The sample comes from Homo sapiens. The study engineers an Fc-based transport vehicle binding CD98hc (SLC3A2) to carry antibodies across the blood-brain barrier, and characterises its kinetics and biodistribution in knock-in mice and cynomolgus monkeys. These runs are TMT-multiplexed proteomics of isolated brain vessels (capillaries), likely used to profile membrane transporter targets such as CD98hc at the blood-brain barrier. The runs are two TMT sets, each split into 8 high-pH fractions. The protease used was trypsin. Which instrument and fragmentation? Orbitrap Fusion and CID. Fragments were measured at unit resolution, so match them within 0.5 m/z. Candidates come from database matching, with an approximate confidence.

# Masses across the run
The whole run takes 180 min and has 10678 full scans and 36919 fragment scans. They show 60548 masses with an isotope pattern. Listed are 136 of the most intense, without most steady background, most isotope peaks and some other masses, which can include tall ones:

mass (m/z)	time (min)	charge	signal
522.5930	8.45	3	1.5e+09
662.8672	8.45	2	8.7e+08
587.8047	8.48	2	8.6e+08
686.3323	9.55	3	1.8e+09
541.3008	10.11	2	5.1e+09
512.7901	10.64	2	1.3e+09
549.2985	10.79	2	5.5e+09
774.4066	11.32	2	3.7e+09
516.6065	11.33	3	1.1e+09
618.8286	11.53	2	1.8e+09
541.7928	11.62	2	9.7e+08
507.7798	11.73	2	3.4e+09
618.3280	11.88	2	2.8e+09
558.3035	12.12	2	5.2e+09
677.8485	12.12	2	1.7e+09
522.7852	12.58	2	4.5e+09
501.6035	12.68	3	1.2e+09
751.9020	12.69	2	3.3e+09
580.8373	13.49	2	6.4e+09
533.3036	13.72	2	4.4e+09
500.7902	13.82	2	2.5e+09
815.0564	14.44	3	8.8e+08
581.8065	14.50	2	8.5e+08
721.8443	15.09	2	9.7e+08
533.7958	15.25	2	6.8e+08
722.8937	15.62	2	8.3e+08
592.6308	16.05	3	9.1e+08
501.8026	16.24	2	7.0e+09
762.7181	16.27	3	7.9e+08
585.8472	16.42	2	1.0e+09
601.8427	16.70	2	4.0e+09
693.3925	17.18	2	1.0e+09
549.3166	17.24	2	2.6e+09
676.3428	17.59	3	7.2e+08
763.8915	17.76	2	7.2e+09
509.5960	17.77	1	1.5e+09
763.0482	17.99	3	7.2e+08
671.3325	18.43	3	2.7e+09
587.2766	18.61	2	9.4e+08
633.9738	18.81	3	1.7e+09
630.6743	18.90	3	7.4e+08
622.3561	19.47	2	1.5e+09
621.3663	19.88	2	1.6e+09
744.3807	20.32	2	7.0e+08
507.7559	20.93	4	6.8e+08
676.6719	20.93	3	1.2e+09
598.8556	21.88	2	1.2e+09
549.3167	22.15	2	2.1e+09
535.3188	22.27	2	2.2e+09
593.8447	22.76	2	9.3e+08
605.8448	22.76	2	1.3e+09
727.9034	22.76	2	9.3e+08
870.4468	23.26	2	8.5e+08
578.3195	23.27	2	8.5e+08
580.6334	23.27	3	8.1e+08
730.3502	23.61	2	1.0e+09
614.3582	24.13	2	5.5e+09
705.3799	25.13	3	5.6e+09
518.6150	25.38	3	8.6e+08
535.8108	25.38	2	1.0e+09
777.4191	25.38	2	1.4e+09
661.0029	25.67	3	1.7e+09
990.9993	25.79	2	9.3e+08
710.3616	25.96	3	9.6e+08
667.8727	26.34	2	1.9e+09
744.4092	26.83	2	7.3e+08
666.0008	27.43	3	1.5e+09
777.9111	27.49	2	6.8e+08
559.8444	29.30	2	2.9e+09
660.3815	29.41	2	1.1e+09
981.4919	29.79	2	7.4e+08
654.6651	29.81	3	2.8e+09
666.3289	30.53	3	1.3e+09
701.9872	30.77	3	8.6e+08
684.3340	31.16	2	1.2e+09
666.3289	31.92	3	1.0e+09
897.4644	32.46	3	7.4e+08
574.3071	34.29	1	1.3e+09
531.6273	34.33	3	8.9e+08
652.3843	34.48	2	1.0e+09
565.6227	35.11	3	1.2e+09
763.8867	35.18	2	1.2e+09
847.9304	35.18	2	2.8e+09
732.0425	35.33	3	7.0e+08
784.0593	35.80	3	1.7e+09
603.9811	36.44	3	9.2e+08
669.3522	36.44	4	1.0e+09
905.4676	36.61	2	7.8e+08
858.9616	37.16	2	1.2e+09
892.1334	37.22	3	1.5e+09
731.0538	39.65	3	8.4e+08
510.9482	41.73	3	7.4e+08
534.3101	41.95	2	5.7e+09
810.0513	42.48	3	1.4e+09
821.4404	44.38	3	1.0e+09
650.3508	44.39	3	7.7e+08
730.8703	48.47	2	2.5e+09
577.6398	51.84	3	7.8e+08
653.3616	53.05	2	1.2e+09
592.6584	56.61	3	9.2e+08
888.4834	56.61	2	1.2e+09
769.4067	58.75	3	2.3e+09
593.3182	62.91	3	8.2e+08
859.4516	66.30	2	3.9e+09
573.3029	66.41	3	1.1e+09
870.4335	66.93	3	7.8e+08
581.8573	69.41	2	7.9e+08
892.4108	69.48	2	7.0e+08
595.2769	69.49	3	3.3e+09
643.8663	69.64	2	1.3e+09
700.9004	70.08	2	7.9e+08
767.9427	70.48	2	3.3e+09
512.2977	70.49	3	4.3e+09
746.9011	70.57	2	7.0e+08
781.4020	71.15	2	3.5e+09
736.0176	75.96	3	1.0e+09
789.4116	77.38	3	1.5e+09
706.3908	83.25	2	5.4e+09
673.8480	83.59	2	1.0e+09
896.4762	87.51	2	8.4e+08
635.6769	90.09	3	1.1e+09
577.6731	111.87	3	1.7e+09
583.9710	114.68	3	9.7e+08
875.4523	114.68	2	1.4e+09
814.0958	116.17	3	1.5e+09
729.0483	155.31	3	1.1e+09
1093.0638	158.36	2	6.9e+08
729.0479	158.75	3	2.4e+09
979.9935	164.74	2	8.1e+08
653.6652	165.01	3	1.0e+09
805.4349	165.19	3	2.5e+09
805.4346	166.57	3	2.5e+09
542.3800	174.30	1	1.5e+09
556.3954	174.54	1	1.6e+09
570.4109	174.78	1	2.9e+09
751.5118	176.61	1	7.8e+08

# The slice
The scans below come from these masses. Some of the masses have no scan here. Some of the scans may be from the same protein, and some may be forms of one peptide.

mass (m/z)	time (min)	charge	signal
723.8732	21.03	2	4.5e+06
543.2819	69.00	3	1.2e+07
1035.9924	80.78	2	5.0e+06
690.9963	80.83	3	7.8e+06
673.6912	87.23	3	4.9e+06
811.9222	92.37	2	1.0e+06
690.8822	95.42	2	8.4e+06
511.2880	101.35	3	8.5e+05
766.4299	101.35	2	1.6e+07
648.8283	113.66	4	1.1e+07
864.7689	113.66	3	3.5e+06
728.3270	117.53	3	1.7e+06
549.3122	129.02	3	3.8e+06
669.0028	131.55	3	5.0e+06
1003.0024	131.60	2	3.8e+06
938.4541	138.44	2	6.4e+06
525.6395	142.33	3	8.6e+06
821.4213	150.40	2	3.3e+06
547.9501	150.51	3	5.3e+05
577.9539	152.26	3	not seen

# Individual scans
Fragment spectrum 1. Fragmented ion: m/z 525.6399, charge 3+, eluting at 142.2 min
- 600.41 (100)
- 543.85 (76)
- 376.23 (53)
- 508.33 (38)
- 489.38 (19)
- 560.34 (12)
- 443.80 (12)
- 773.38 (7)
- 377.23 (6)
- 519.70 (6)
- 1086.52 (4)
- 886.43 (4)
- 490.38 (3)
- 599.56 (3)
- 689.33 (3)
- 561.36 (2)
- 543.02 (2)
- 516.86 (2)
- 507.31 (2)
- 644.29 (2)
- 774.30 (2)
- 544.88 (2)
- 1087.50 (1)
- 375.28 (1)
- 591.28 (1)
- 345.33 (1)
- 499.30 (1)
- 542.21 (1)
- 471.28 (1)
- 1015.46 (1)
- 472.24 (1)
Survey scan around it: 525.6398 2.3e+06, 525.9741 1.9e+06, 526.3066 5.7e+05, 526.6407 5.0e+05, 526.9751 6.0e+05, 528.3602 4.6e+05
Assignment: unidentified

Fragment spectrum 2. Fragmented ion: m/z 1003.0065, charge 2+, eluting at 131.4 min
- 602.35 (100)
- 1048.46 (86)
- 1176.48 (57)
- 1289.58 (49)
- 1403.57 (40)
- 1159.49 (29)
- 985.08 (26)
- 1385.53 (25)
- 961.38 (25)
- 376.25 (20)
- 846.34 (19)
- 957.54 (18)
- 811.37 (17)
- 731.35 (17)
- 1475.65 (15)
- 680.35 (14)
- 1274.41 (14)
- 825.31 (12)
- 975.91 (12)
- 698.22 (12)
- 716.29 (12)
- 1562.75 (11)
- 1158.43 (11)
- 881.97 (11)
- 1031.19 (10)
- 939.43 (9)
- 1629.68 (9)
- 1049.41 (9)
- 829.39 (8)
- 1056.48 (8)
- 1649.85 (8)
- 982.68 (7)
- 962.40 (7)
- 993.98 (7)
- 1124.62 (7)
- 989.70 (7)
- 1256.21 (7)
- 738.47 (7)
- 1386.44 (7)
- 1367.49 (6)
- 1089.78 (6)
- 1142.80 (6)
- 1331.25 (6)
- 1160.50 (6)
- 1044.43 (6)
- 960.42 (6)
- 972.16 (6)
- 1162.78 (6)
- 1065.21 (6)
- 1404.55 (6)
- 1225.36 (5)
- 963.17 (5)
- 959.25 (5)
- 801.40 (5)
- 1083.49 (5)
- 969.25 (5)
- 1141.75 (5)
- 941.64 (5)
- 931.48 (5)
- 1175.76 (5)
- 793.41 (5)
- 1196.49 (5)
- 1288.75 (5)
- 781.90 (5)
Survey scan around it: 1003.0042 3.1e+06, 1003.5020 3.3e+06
Assignment: ELLSSWLQSDDEPEK(+229.16)
Reliability: confident
Annotated peaks: 602.35 y3; 1048.46 y7; 1176.48 y8; 1289.58 y9; 1403.57 b12; 1159.49 b10; 1385.53 b12-H2O; 961.38 y6; 376.25 y1; 846.34 y5; 957.54 b8; 811.37 b7-H2O; 731.35 y4; 1475.65 y10; 1274.41 b11; 825.31 y12^2+; 698.22 b6-H2O; 716.29 b6; 1562.75 y11; 1158.43 y8-H2O; 881.97 y13^2+; 939.43 b8-H2O; 1629.68 b14; 1049.41 y7 isotope; 829.39 b7; 1649.85 y12; 962.40 y6 isotope; 993.98 prec-H2O^2+; 738.47 y10^2+; 1386.44 b12-H2O isotope; 1160.50 b10 isotope; 1044.43 b9; 1404.55 b12 isotope; 801.40 a7; 781.90 y11^2+

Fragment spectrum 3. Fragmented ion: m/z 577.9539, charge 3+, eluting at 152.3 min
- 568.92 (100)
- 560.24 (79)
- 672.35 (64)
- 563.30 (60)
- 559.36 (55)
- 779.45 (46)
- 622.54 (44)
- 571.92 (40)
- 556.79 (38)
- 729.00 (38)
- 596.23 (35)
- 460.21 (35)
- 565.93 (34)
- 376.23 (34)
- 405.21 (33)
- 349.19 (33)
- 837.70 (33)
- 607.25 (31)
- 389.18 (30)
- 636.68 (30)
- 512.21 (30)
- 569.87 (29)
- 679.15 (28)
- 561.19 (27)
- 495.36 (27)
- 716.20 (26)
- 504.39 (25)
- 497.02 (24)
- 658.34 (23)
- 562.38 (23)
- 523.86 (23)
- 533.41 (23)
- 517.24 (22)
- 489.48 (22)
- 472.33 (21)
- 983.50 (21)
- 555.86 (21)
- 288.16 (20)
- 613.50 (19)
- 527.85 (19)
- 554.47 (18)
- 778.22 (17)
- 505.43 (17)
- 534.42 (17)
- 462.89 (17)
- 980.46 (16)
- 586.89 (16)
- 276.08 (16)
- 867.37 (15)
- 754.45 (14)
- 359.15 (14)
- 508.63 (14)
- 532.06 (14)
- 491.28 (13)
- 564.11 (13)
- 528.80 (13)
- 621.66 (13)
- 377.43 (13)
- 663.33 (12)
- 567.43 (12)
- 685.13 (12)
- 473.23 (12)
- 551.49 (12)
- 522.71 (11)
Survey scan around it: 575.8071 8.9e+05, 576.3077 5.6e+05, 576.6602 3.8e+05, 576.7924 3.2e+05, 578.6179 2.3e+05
Assignment: (+229.16)-LEDEFDM(+15.99)FALTR
Reliability: confident
Annotated peaks: 672.35 b9^2+; 563.30 b7^2+; 559.36 a3; 779.45 b11^2+; 571.92 prec-H2O^3+; 729.00 b10^2+; 460.21 y4; 607.25 y5; 389.18 y3; 636.68 b8^2+; 716.20 b4; 472.33 b2; 276.08 y2; 754.45 y6; 508.63 y8^2+

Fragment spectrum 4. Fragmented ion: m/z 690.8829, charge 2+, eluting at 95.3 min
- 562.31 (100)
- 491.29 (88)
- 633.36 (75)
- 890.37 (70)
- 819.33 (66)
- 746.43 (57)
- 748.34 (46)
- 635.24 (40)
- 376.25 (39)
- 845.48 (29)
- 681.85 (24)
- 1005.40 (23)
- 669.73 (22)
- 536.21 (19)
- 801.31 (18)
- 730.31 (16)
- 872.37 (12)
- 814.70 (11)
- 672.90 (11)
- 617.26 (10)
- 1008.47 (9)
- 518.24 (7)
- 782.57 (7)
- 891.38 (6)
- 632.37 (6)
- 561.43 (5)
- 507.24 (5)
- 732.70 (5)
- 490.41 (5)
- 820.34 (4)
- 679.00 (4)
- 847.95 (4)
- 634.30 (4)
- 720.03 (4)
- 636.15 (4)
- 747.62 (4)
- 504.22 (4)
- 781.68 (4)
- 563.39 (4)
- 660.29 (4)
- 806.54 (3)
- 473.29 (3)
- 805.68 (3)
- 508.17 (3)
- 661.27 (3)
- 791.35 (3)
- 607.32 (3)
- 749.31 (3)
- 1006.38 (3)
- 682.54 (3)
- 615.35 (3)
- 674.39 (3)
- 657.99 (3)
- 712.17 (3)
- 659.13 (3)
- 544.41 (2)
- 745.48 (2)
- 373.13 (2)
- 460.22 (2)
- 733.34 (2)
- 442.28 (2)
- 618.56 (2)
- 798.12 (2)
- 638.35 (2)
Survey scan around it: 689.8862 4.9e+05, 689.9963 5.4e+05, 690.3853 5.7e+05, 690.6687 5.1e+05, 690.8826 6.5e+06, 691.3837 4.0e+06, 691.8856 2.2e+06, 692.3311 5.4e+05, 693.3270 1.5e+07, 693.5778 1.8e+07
Assignment: SGDLYVLAADK(+229.16)
Reliability: confident
Annotated peaks: 562.31 y3; 491.29 y2; 633.36 y4; 890.37 b9; 819.33 b8; 746.43 y5; 748.34 b7; 635.24 b6; 376.25 y1; 845.48 y6; 681.85 prec-H2O^2+; 1005.40 b10; 536.21 b5; 801.31 b8-H2O; 730.31 b7-H2O; 872.37 b9-H2O; 617.26 b6-H2O; 1008.47 y7; 518.24 b5-H2O; 891.38 b9 isotope; 820.34 b8 isotope; 634.30 y4 isotope; 636.15 b6 isotope; 747.62 y5 isotope; 563.39 y3 isotope; 473.29 y2-H2O; 791.35 a8; 749.31 b7 isotope; 1006.38 b10 isotope; 615.35 y4-H2O; 373.13 b4

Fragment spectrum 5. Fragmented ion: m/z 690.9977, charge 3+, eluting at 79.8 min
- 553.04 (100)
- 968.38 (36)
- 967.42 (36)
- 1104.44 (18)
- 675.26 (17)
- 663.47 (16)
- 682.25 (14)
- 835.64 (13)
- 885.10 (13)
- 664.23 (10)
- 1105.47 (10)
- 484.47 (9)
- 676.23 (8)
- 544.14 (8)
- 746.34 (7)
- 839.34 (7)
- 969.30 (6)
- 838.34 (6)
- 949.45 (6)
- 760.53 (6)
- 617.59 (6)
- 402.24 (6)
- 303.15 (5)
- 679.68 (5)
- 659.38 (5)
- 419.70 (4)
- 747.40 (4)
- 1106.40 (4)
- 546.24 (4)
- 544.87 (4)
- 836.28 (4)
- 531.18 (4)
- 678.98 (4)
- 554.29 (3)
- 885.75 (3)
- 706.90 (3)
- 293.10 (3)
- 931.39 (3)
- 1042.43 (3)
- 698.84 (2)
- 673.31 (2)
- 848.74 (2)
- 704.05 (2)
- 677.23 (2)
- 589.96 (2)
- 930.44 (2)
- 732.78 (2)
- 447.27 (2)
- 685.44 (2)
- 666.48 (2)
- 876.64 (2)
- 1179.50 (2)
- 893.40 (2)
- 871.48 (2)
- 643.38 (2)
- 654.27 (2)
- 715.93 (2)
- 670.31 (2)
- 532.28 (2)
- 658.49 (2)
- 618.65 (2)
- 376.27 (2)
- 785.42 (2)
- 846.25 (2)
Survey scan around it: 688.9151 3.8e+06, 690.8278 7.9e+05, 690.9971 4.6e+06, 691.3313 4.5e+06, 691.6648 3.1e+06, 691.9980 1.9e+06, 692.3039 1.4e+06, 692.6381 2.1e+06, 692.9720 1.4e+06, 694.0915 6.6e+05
Assignment: (+229.16)-GC(+57.02)VEYEPNFSQEVQR
Reliability: confident
Annotated peaks: 553.04 y9^2+; 967.42 b6; 1104.44 y9; 675.26 b4; 663.47 b9^2+; 835.64 b12^2+; 885.10 b13^2+; 1105.47 y9 isotope; 484.47 b6^2+; 676.23 b4 isotope; 544.14 y9-NH3^2+ or y9-H2O^2+; 746.34 y6; 838.34 b5; 402.24 y3; 303.15 y2; 659.38 y5; 747.40 y6 isotope; 546.24 b3; 531.18 y4; 706.90 b10^2+; 698.84 y11^2+; 893.40 y7; 532.28 y4 isotope

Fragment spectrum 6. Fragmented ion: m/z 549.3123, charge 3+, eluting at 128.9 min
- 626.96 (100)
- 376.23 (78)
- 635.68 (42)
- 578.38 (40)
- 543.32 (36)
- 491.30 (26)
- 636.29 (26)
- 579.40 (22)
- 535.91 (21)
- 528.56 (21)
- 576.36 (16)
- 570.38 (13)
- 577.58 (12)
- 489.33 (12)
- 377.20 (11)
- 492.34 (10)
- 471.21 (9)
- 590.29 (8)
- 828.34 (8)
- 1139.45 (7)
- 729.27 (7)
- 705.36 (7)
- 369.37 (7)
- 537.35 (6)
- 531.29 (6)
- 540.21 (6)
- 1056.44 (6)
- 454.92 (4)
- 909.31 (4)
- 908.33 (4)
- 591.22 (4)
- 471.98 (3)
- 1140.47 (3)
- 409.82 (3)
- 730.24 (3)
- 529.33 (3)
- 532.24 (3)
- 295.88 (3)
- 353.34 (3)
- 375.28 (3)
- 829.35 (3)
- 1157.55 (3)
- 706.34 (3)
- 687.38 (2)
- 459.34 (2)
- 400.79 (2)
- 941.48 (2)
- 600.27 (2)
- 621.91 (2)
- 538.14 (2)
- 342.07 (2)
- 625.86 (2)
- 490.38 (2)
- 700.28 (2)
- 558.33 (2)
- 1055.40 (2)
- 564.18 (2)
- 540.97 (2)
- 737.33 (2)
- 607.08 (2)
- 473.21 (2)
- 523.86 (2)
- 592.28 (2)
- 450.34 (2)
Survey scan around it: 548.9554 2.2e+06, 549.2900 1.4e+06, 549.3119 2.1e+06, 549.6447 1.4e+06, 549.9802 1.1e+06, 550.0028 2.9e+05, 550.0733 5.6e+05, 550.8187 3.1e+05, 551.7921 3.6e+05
Assignment: TQEQLEVLESLK(+229.16)
Reliability: confident
Annotated peaks: 626.96 b11-H2O^2+; 376.23 y1; 635.68 b11^2+; 543.32 prec-H2O^3+; 535.91 b9^2+; 576.36 y3; 570.38 b10-H2O^2+; 489.33 y2; 377.20 y1 isotope; 471.21 b8^2+ or y2-H2O; 828.34 b7; 729.27 b6; 705.36 y4; 409.82 y5^2+; 730.24 b6 isotope; 829.35 b7 isotope; 1157.55 b10; 706.34 y4 isotope; 687.38 y4-H2O; 459.34 y6^2+; 941.48 b8; 600.27 b5; 342.07 b3-NH3; 490.38 y2 isotope; 558.33 y3-H2O

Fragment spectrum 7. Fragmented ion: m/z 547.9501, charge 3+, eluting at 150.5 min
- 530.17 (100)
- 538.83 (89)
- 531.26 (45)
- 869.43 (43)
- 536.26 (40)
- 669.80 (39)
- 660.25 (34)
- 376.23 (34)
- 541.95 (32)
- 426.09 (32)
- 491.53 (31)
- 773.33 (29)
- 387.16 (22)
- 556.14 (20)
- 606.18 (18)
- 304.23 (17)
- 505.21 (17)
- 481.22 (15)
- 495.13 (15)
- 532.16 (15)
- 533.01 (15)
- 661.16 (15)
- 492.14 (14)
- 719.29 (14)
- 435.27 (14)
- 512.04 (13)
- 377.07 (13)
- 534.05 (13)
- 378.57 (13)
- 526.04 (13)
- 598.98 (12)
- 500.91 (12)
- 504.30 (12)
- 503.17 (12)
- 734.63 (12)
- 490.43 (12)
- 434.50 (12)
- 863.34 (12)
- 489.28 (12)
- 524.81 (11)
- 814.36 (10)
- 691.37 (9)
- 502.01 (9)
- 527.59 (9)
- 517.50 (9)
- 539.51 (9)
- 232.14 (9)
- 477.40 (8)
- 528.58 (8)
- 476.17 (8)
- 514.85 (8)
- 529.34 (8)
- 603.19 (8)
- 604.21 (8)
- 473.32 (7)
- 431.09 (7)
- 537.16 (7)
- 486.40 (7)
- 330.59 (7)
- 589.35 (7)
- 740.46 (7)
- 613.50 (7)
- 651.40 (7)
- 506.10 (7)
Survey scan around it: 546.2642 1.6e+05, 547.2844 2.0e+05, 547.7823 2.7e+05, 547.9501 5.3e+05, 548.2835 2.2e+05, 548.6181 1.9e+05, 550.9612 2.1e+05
Assignment: (+229.16)-FFDTELENLER
Reliability: confident
Annotated peaks: 869.43 b5; 669.80 b9^2+; 660.25 y5; 541.95 prec-H2O^3+; 491.53 b6^2+; 773.33 y6; 387.16 y6^2+; 304.23 y2; 661.16 y5 isotope; 435.27 b5^2+; 734.63 b10^2+; 330.59 y5^2+; 740.46 b4; 613.50 b8^2+

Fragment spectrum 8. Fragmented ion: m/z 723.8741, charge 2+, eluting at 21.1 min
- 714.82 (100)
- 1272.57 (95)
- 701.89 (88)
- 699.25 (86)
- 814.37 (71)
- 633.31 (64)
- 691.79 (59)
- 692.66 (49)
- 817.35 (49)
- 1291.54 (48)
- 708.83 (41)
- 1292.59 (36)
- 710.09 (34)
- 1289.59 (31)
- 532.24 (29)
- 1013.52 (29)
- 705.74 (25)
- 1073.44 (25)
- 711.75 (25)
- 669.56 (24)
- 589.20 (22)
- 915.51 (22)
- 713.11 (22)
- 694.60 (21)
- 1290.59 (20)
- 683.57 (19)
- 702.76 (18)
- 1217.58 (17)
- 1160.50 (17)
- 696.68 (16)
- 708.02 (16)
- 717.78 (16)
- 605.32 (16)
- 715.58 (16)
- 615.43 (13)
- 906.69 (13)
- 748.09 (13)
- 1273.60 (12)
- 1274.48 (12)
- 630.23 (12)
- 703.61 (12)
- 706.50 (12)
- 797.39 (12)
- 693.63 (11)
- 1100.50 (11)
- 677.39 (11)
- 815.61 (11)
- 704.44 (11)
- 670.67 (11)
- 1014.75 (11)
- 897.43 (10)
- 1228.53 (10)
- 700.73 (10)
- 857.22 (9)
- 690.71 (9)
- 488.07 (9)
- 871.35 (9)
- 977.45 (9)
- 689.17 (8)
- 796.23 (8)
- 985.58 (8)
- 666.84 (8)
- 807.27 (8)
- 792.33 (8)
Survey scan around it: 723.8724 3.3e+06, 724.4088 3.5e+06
Assignment: (+229.16)-GSGTTPSPVSGDR
Reliability: confident
Annotated peaks: 714.82 prec-H2O^2+; 1272.57 b12; 814.37 y8; 633.31 b5; 817.35 b7; 532.24 b4; 1013.52 b9; 1073.44 y11; 915.51 y9; 1160.50 y12; 605.32 a5; 1273.60 b12 isotope; 630.23 y6; 797.39 y8-NH3; 1100.50 b10

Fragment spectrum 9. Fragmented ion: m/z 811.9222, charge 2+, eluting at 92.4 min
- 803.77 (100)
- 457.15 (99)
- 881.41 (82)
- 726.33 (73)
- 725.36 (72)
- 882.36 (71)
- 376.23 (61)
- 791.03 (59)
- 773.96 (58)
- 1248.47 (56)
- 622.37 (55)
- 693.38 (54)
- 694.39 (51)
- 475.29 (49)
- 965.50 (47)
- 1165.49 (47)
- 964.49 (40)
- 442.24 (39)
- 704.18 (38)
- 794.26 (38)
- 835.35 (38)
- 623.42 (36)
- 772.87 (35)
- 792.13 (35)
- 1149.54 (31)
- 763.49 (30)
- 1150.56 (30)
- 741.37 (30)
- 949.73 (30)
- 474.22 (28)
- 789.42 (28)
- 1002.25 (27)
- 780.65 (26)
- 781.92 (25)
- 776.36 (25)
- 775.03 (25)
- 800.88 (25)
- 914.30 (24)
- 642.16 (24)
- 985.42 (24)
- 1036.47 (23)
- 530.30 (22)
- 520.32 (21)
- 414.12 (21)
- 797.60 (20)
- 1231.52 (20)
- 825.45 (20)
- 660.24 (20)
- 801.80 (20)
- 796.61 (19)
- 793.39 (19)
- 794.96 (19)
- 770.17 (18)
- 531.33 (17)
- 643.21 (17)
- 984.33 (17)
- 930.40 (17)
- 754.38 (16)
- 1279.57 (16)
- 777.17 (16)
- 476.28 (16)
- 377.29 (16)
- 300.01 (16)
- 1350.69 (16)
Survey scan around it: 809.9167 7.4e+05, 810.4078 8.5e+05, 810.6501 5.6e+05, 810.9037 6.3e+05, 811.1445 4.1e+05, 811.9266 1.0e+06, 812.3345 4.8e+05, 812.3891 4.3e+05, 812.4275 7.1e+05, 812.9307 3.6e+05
Assignment: C(+57.02)LAENAGDVAFVK(+229.16)
Reliability: confident
Annotated peaks: 376.23 y1; 622.37 y3; 693.38 y4; 475.29 y2; 964.49 y7; 1149.54 y9; 474.22 b4; 642.16 b6-NH3; 984.33 b10-NH3; 930.40 b9; 476.28 y2 isotope; 377.29 y1 isotope

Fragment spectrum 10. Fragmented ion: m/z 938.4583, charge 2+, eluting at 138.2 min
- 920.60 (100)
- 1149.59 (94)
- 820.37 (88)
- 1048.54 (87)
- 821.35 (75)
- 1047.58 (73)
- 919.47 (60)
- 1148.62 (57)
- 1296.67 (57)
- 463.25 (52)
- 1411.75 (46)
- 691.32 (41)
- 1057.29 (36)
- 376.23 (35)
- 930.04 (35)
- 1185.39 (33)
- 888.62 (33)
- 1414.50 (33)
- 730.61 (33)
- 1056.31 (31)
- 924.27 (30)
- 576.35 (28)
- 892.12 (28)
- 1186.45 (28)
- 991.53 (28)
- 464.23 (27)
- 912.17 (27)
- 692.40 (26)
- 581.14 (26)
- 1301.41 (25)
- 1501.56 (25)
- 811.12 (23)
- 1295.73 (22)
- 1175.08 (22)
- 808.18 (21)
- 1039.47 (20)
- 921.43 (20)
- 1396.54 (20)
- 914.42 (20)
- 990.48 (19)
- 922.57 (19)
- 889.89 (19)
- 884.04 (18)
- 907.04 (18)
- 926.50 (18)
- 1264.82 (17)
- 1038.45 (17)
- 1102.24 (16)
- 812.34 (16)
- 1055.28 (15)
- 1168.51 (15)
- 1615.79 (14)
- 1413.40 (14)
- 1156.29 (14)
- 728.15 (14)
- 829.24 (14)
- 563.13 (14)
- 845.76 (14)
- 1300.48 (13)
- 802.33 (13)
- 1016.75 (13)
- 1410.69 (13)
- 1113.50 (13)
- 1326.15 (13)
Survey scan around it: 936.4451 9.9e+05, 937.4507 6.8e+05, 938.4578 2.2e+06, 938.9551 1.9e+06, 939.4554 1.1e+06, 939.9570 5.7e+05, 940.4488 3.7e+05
Assignment: TC(+57.02)GFDFTGAVEDISK(+229.16)
Reliability: confident
Annotated peaks: 820.37 y5; 1047.58 y8; 919.47 y6; 1148.62 y9; 463.25 y2; 691.32 y4; 376.23 y1; 1185.39 b11; 1056.31 b10; 576.35 y3; 1186.45 b11 isotope; 581.14 b5; 1295.73 y10; 990.48 y7; 1038.45 b10-H2O; 1413.40 b13; 728.15 b6; 829.24 b7; 563.13 b5-H2O; 1300.48 b12; 802.33 y5-H2O; 1410.69 y11

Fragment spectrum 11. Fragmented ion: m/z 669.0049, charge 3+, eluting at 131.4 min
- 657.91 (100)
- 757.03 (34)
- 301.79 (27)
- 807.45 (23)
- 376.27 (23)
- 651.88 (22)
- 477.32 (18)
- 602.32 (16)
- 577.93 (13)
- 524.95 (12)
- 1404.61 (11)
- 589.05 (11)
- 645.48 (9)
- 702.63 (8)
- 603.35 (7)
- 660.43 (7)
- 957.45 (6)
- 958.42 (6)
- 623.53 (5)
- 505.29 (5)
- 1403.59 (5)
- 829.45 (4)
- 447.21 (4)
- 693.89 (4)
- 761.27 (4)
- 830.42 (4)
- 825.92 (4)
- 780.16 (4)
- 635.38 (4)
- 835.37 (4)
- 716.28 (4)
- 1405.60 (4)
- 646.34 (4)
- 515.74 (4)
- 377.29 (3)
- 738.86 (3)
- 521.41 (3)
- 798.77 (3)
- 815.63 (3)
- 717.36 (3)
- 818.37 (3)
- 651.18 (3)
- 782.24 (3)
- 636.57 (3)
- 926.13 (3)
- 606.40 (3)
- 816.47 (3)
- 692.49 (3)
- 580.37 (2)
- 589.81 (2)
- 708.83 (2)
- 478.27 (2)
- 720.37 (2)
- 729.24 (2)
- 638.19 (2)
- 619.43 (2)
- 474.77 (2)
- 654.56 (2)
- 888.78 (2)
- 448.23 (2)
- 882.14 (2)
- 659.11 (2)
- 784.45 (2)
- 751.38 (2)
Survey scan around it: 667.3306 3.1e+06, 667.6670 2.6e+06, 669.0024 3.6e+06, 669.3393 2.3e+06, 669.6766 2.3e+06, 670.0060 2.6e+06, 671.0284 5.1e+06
The same neutral mass as scan 2, in a different charge state and at about the same time. Recurring here: that scan's b6, b7, b8, b12, y1 and y3.
Assignment: ELLSSWLQSDDEPEK(+229.16)
Reliability: confident
Annotated peaks: 301.79 y3^2+; 376.27 y1; 602.32 y3; 524.95 y7^2+; 589.05 y8^2+; 645.48 y9^2+; 702.63 b12^2+; 603.35 y3 isotope; 957.45 b8; 505.29 y2; 1403.59 b12; 829.45 b7; 716.28 b6; 377.29 y1 isotope

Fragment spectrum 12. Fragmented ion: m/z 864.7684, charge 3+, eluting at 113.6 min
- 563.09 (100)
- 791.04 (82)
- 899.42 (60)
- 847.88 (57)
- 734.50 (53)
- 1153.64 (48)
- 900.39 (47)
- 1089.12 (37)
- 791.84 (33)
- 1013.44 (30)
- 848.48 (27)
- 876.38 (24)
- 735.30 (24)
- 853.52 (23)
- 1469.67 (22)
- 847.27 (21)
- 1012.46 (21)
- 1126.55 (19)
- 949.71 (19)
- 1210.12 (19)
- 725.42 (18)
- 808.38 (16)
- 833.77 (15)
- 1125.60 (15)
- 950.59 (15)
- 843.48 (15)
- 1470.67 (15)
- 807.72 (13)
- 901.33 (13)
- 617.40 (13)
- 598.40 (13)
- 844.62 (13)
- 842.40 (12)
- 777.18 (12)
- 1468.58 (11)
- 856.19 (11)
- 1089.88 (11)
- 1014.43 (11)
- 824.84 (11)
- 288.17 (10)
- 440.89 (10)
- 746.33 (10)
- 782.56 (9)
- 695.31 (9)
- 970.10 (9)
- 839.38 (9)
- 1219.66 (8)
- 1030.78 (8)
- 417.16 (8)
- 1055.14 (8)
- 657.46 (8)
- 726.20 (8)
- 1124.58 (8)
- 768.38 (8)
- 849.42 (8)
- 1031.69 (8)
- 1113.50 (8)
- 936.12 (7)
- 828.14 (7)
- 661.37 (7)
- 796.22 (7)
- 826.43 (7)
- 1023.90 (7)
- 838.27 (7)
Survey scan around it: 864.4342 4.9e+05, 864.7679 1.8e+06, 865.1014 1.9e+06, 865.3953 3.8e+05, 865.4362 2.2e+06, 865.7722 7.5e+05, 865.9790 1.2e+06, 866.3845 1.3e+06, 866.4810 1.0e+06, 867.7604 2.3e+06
Assignment: (+229.16)-RVHEEEDAGSQLIGFYDEIR
Reliability: confident
Annotated peaks: 563.09 b7^2+; 791.04 b12^2+; 899.42 y7; 847.88 b13^2+; 734.50 b11^2+; 876.38 b14^2+; 1012.46 y8; 949.71 b15^2+; 725.42 b11-H2O^2+; 1125.60 y9; 598.40 b8^2+; 842.40 y6; 1468.58 y13; 288.17 y2; 440.89 b5^2+; 695.31 y5; 417.16 y3; 1124.58 b7; 661.37 b10-H2O^2+; 838.27 b13-H2O^2+

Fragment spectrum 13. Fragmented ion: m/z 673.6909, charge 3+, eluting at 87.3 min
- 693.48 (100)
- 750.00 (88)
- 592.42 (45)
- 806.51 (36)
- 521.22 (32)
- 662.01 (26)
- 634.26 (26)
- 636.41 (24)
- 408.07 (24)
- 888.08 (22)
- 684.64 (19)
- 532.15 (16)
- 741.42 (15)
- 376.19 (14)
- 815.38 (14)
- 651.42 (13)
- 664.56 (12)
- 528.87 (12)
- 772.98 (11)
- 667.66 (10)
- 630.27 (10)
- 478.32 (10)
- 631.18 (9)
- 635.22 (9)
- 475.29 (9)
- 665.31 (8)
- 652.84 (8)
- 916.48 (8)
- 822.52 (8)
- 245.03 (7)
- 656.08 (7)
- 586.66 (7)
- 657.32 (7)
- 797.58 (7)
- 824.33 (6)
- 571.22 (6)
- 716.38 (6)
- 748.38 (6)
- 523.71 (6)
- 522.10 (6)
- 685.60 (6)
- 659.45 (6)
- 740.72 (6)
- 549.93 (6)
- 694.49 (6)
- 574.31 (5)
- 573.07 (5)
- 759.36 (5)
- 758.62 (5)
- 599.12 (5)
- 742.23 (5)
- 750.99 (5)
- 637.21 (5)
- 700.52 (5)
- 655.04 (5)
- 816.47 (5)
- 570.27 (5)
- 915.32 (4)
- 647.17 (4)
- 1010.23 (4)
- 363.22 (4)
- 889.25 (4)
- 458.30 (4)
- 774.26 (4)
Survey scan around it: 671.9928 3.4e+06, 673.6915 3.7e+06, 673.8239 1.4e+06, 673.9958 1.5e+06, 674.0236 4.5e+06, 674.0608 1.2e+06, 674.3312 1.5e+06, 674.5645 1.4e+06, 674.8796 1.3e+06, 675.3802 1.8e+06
Assignment: DEYLINSQTTEHIVK(+229.16)
Reliability: confident
Annotated peaks: 693.48 y10^2+; 750.00 y11^2+; 592.42 y13^3+; 806.51 y12^2+; 521.22 b4; 634.26 b5; 636.41 y9^2+; 408.07 b3; 888.08 y13^2+; 376.19 y1; 528.87 y7^2+; 772.98 b13^2+; 667.66 prec-H2O^3+; 478.32 y6^2+; 635.22 b5 isotope; 475.29 y2; 822.52 b14^2+; 245.03 b2; 716.38 b12^2+; 748.38 b6; 523.71 b9-H2O^2+; 522.10 b4 isotope; 363.22 y4^2+; 458.30 y2-NH3

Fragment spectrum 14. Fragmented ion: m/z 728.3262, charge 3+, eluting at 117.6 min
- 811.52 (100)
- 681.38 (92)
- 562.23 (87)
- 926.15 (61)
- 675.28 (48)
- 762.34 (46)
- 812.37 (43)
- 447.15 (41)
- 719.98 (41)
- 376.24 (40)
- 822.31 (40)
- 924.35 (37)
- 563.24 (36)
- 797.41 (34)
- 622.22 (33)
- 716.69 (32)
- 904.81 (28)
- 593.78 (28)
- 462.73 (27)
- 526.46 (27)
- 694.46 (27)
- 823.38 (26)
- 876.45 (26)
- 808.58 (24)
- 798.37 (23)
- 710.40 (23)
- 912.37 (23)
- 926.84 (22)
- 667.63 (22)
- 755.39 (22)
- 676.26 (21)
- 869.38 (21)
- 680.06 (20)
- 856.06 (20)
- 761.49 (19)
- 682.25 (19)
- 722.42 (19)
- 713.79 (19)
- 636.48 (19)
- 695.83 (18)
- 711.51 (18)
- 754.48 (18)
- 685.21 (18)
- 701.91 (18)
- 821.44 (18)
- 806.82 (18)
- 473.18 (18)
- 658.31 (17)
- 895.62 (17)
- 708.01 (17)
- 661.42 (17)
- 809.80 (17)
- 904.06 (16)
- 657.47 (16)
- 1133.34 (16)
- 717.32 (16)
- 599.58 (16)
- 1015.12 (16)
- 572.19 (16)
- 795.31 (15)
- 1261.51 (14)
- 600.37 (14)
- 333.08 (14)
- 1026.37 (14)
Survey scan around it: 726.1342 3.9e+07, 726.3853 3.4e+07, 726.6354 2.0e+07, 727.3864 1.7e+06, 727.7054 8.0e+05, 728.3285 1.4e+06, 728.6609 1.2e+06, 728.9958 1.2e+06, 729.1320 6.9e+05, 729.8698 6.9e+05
Assignment: no reliable match

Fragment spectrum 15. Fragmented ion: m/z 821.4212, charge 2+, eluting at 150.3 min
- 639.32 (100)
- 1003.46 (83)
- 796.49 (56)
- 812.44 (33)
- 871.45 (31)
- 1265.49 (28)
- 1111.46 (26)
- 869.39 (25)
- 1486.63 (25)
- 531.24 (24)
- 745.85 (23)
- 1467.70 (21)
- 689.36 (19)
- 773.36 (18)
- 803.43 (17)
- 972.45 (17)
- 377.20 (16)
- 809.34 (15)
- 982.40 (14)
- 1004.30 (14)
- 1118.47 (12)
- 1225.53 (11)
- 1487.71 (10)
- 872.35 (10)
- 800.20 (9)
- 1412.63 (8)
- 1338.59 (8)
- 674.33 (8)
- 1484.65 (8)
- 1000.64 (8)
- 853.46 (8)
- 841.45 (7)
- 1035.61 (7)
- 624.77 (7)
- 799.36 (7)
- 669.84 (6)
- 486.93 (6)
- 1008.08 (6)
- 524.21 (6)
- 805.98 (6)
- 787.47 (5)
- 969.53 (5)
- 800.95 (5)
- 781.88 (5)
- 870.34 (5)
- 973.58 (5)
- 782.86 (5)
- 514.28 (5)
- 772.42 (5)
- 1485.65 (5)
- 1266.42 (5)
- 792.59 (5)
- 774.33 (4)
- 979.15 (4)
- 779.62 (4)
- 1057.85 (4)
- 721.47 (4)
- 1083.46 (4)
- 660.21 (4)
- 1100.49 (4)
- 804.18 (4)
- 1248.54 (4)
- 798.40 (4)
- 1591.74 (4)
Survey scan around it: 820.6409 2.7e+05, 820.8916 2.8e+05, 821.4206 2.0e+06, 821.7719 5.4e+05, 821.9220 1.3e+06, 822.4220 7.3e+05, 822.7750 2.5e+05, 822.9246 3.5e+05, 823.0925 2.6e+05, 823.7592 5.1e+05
Same neutral mass as scan 7, at another charge and at about the same time. The peaks in common include that scan's b5, y5 and y6.
Assignment: (+229.16)-FFDTELENLER
Reliability: confident
Annotated peaks: 639.32 b3; 1003.46 y8; 812.44 prec-H2O^2+; 1265.49 y10; 1111.46 b7; 869.39 b5; 531.24 y4; 1467.70 b10; 773.36 y6; 377.20 b1; 982.40 b6; 1004.30 y8 isotope; 1118.47 y9; 1225.53 b8; 1338.59 b9; 841.45 a5; 524.21 b2; 870.34 b5 isotope; 514.28 y4-NH3; 1266.42 y10 isotope; 774.33 y6 isotope; 1083.46 a7; 660.21 y5; 1100.49 y9-H2O; 1248.54 y10-NH3

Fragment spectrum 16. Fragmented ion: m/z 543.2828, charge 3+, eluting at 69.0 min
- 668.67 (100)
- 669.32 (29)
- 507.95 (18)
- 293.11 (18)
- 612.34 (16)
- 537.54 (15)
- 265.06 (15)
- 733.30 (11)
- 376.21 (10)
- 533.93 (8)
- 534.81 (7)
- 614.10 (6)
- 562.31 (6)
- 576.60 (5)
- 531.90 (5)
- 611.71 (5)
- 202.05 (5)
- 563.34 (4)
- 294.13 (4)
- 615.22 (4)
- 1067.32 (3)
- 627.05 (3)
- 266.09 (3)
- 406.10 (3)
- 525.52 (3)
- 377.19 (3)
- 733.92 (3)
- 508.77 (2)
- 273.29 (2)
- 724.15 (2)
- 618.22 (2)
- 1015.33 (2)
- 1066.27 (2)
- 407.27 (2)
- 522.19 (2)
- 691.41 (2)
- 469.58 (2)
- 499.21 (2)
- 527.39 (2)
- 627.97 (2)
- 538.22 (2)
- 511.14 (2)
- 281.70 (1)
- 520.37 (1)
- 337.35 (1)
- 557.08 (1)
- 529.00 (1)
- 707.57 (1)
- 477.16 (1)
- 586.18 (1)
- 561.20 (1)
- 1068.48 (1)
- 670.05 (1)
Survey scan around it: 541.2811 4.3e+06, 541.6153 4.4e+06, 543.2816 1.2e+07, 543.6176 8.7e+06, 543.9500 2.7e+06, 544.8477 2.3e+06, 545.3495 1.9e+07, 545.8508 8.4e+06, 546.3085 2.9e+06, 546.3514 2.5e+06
Assignment: YELAHPPEEWK(+229.16)
Reliability: confident
Annotated peaks: 668.67 y9^2+; 507.95 y6^2+; 293.11 b2; 537.54 prec-H2O^3+; 265.06 a2; 733.30 y10^2+; 376.21 y1; 533.93 b9^2+; 614.10 b5; 562.31 y2; 611.71 y8^2+; 406.10 b3; 377.19 y1 isotope; 691.41 y3; 477.16 b4

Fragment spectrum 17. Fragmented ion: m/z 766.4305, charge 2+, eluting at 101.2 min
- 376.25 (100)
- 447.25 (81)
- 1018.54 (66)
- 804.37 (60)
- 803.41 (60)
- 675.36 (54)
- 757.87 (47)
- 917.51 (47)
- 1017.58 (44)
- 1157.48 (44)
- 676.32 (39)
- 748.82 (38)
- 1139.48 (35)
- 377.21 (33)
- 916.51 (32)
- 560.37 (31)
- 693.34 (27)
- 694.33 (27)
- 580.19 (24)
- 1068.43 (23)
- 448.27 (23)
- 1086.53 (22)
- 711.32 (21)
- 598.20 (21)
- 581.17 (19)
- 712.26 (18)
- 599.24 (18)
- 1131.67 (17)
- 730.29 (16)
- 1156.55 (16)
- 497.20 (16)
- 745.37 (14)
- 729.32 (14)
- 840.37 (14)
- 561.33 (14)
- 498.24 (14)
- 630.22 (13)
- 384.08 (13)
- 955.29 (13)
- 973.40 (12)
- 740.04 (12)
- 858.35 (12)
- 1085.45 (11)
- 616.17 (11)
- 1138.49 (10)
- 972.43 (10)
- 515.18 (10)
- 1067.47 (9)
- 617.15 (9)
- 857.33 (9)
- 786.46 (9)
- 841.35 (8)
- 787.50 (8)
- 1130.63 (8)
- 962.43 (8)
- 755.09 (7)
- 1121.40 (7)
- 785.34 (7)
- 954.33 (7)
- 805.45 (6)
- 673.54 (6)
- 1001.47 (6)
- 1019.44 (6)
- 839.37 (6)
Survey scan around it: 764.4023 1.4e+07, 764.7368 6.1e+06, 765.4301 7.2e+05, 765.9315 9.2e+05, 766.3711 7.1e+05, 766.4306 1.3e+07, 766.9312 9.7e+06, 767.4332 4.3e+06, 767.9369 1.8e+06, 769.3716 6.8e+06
Assignment: EGSQLTLQDLAK(+229.16)
Reliability: confident
Annotated peaks: 376.25 y1; 447.25 y2; 803.41 y5; 675.36 y4; 757.87 prec-H2O^2+; 1017.58 y7; 1139.48 b11-NH3; 377.21 y1 isotope; 916.51 y6; 560.37 y3; 1068.43 b10-NH3; 448.27 y2 isotope; 711.32 b7-H2O; 598.20 b6-H2O; 1156.55 b11; 497.20 b5-H2O; 729.32 b7; 840.37 b8-NH3; 561.33 y3 isotope; 384.08 b4-H2O; 955.29 b9-NH3; 1085.45 b10; 616.17 b6; 1138.49 b11-H2O; 972.43 b9; 515.18 b5; 1067.47 b10-H2O; 857.33 b8; 786.46 y5-NH3; 841.35 b8-NH3 isotope; 1130.63 y8; 785.34 y5-H2O; 954.33 b9-H2O; 673.54 y10^2+; 839.37 b8-H2O

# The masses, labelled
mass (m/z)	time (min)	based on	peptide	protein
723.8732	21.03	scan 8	(+229.16)-GSGTTPSPVSGDR	GGT5
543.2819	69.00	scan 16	YELAHPPEEWK(+229.16)	PTK2
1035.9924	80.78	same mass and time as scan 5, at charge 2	(+229.16)-GC(+57.02)VEYEPNFSQEVQR	GGT5
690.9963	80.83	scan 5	(+229.16)-GC(+57.02)VEYEPNFSQEVQR	GGT5
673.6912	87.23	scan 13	DEYLINSQTTEHIVK(+229.16)	IARS2
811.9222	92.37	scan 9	C(+57.02)LAENAGDVAFVK(+229.16)	LTF
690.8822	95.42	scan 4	SGDLYVLAADK(+229.16)	IARS2
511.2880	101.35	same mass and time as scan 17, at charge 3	EGSQLTLQDLAK(+229.16)	GGT5
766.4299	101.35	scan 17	EGSQLTLQDLAK(+229.16)	GGT5
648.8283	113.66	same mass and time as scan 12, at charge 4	(+229.16)-RVHEEEDAGSQLIGFYDEIR	ITIH5
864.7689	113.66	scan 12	(+229.16)-RVHEEEDAGSQLIGFYDEIR	ITIH5
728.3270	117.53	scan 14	unknown	-
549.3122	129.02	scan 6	TQEQLEVLESLK(+229.16)	HIP1
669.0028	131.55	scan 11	ELLSSWLQSDDEPEK(+229.16)	ITIH5
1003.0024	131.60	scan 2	ELLSSWLQSDDEPEK(+229.16)	ITIH5
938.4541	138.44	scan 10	TC(+57.02)GFDFTGAVEDISK(+229.16)	GOT2
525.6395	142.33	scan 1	unknown	-
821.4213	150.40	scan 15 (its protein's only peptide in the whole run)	(+229.16)-FFDTELENLER	STK10 (rests on one peptide)
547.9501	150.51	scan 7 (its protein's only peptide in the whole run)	(+229.16)-FFDTELENLER	STK10 (rests on one peptide)
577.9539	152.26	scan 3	(+229.16)-LEDEFDM(+15.99)FALTR	TOM1

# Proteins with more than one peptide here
- Scans 2, 11 and 12: 2 peptides of Inter-alpha-trypsin inhibitor heavy chain H5 (ITIH5, Q86UX2). These scans cover residues 460-479 and 584-598 of its 942 residues.
- Scans 4 and 13: 2 peptides of Isoleucine--tRNA ligase, mitochondrial (IARS2, Q9NSE4). These scans cover residues 326-336 and 541-555 of its 1012 residues.
- Scans 5, 8 and 17: 3 peptides of Glutathione hydrolase 5 proenzyme (GGT5, P36269). These scans cover residues 251-262, 438-450 and 528-542 of its 586 residues.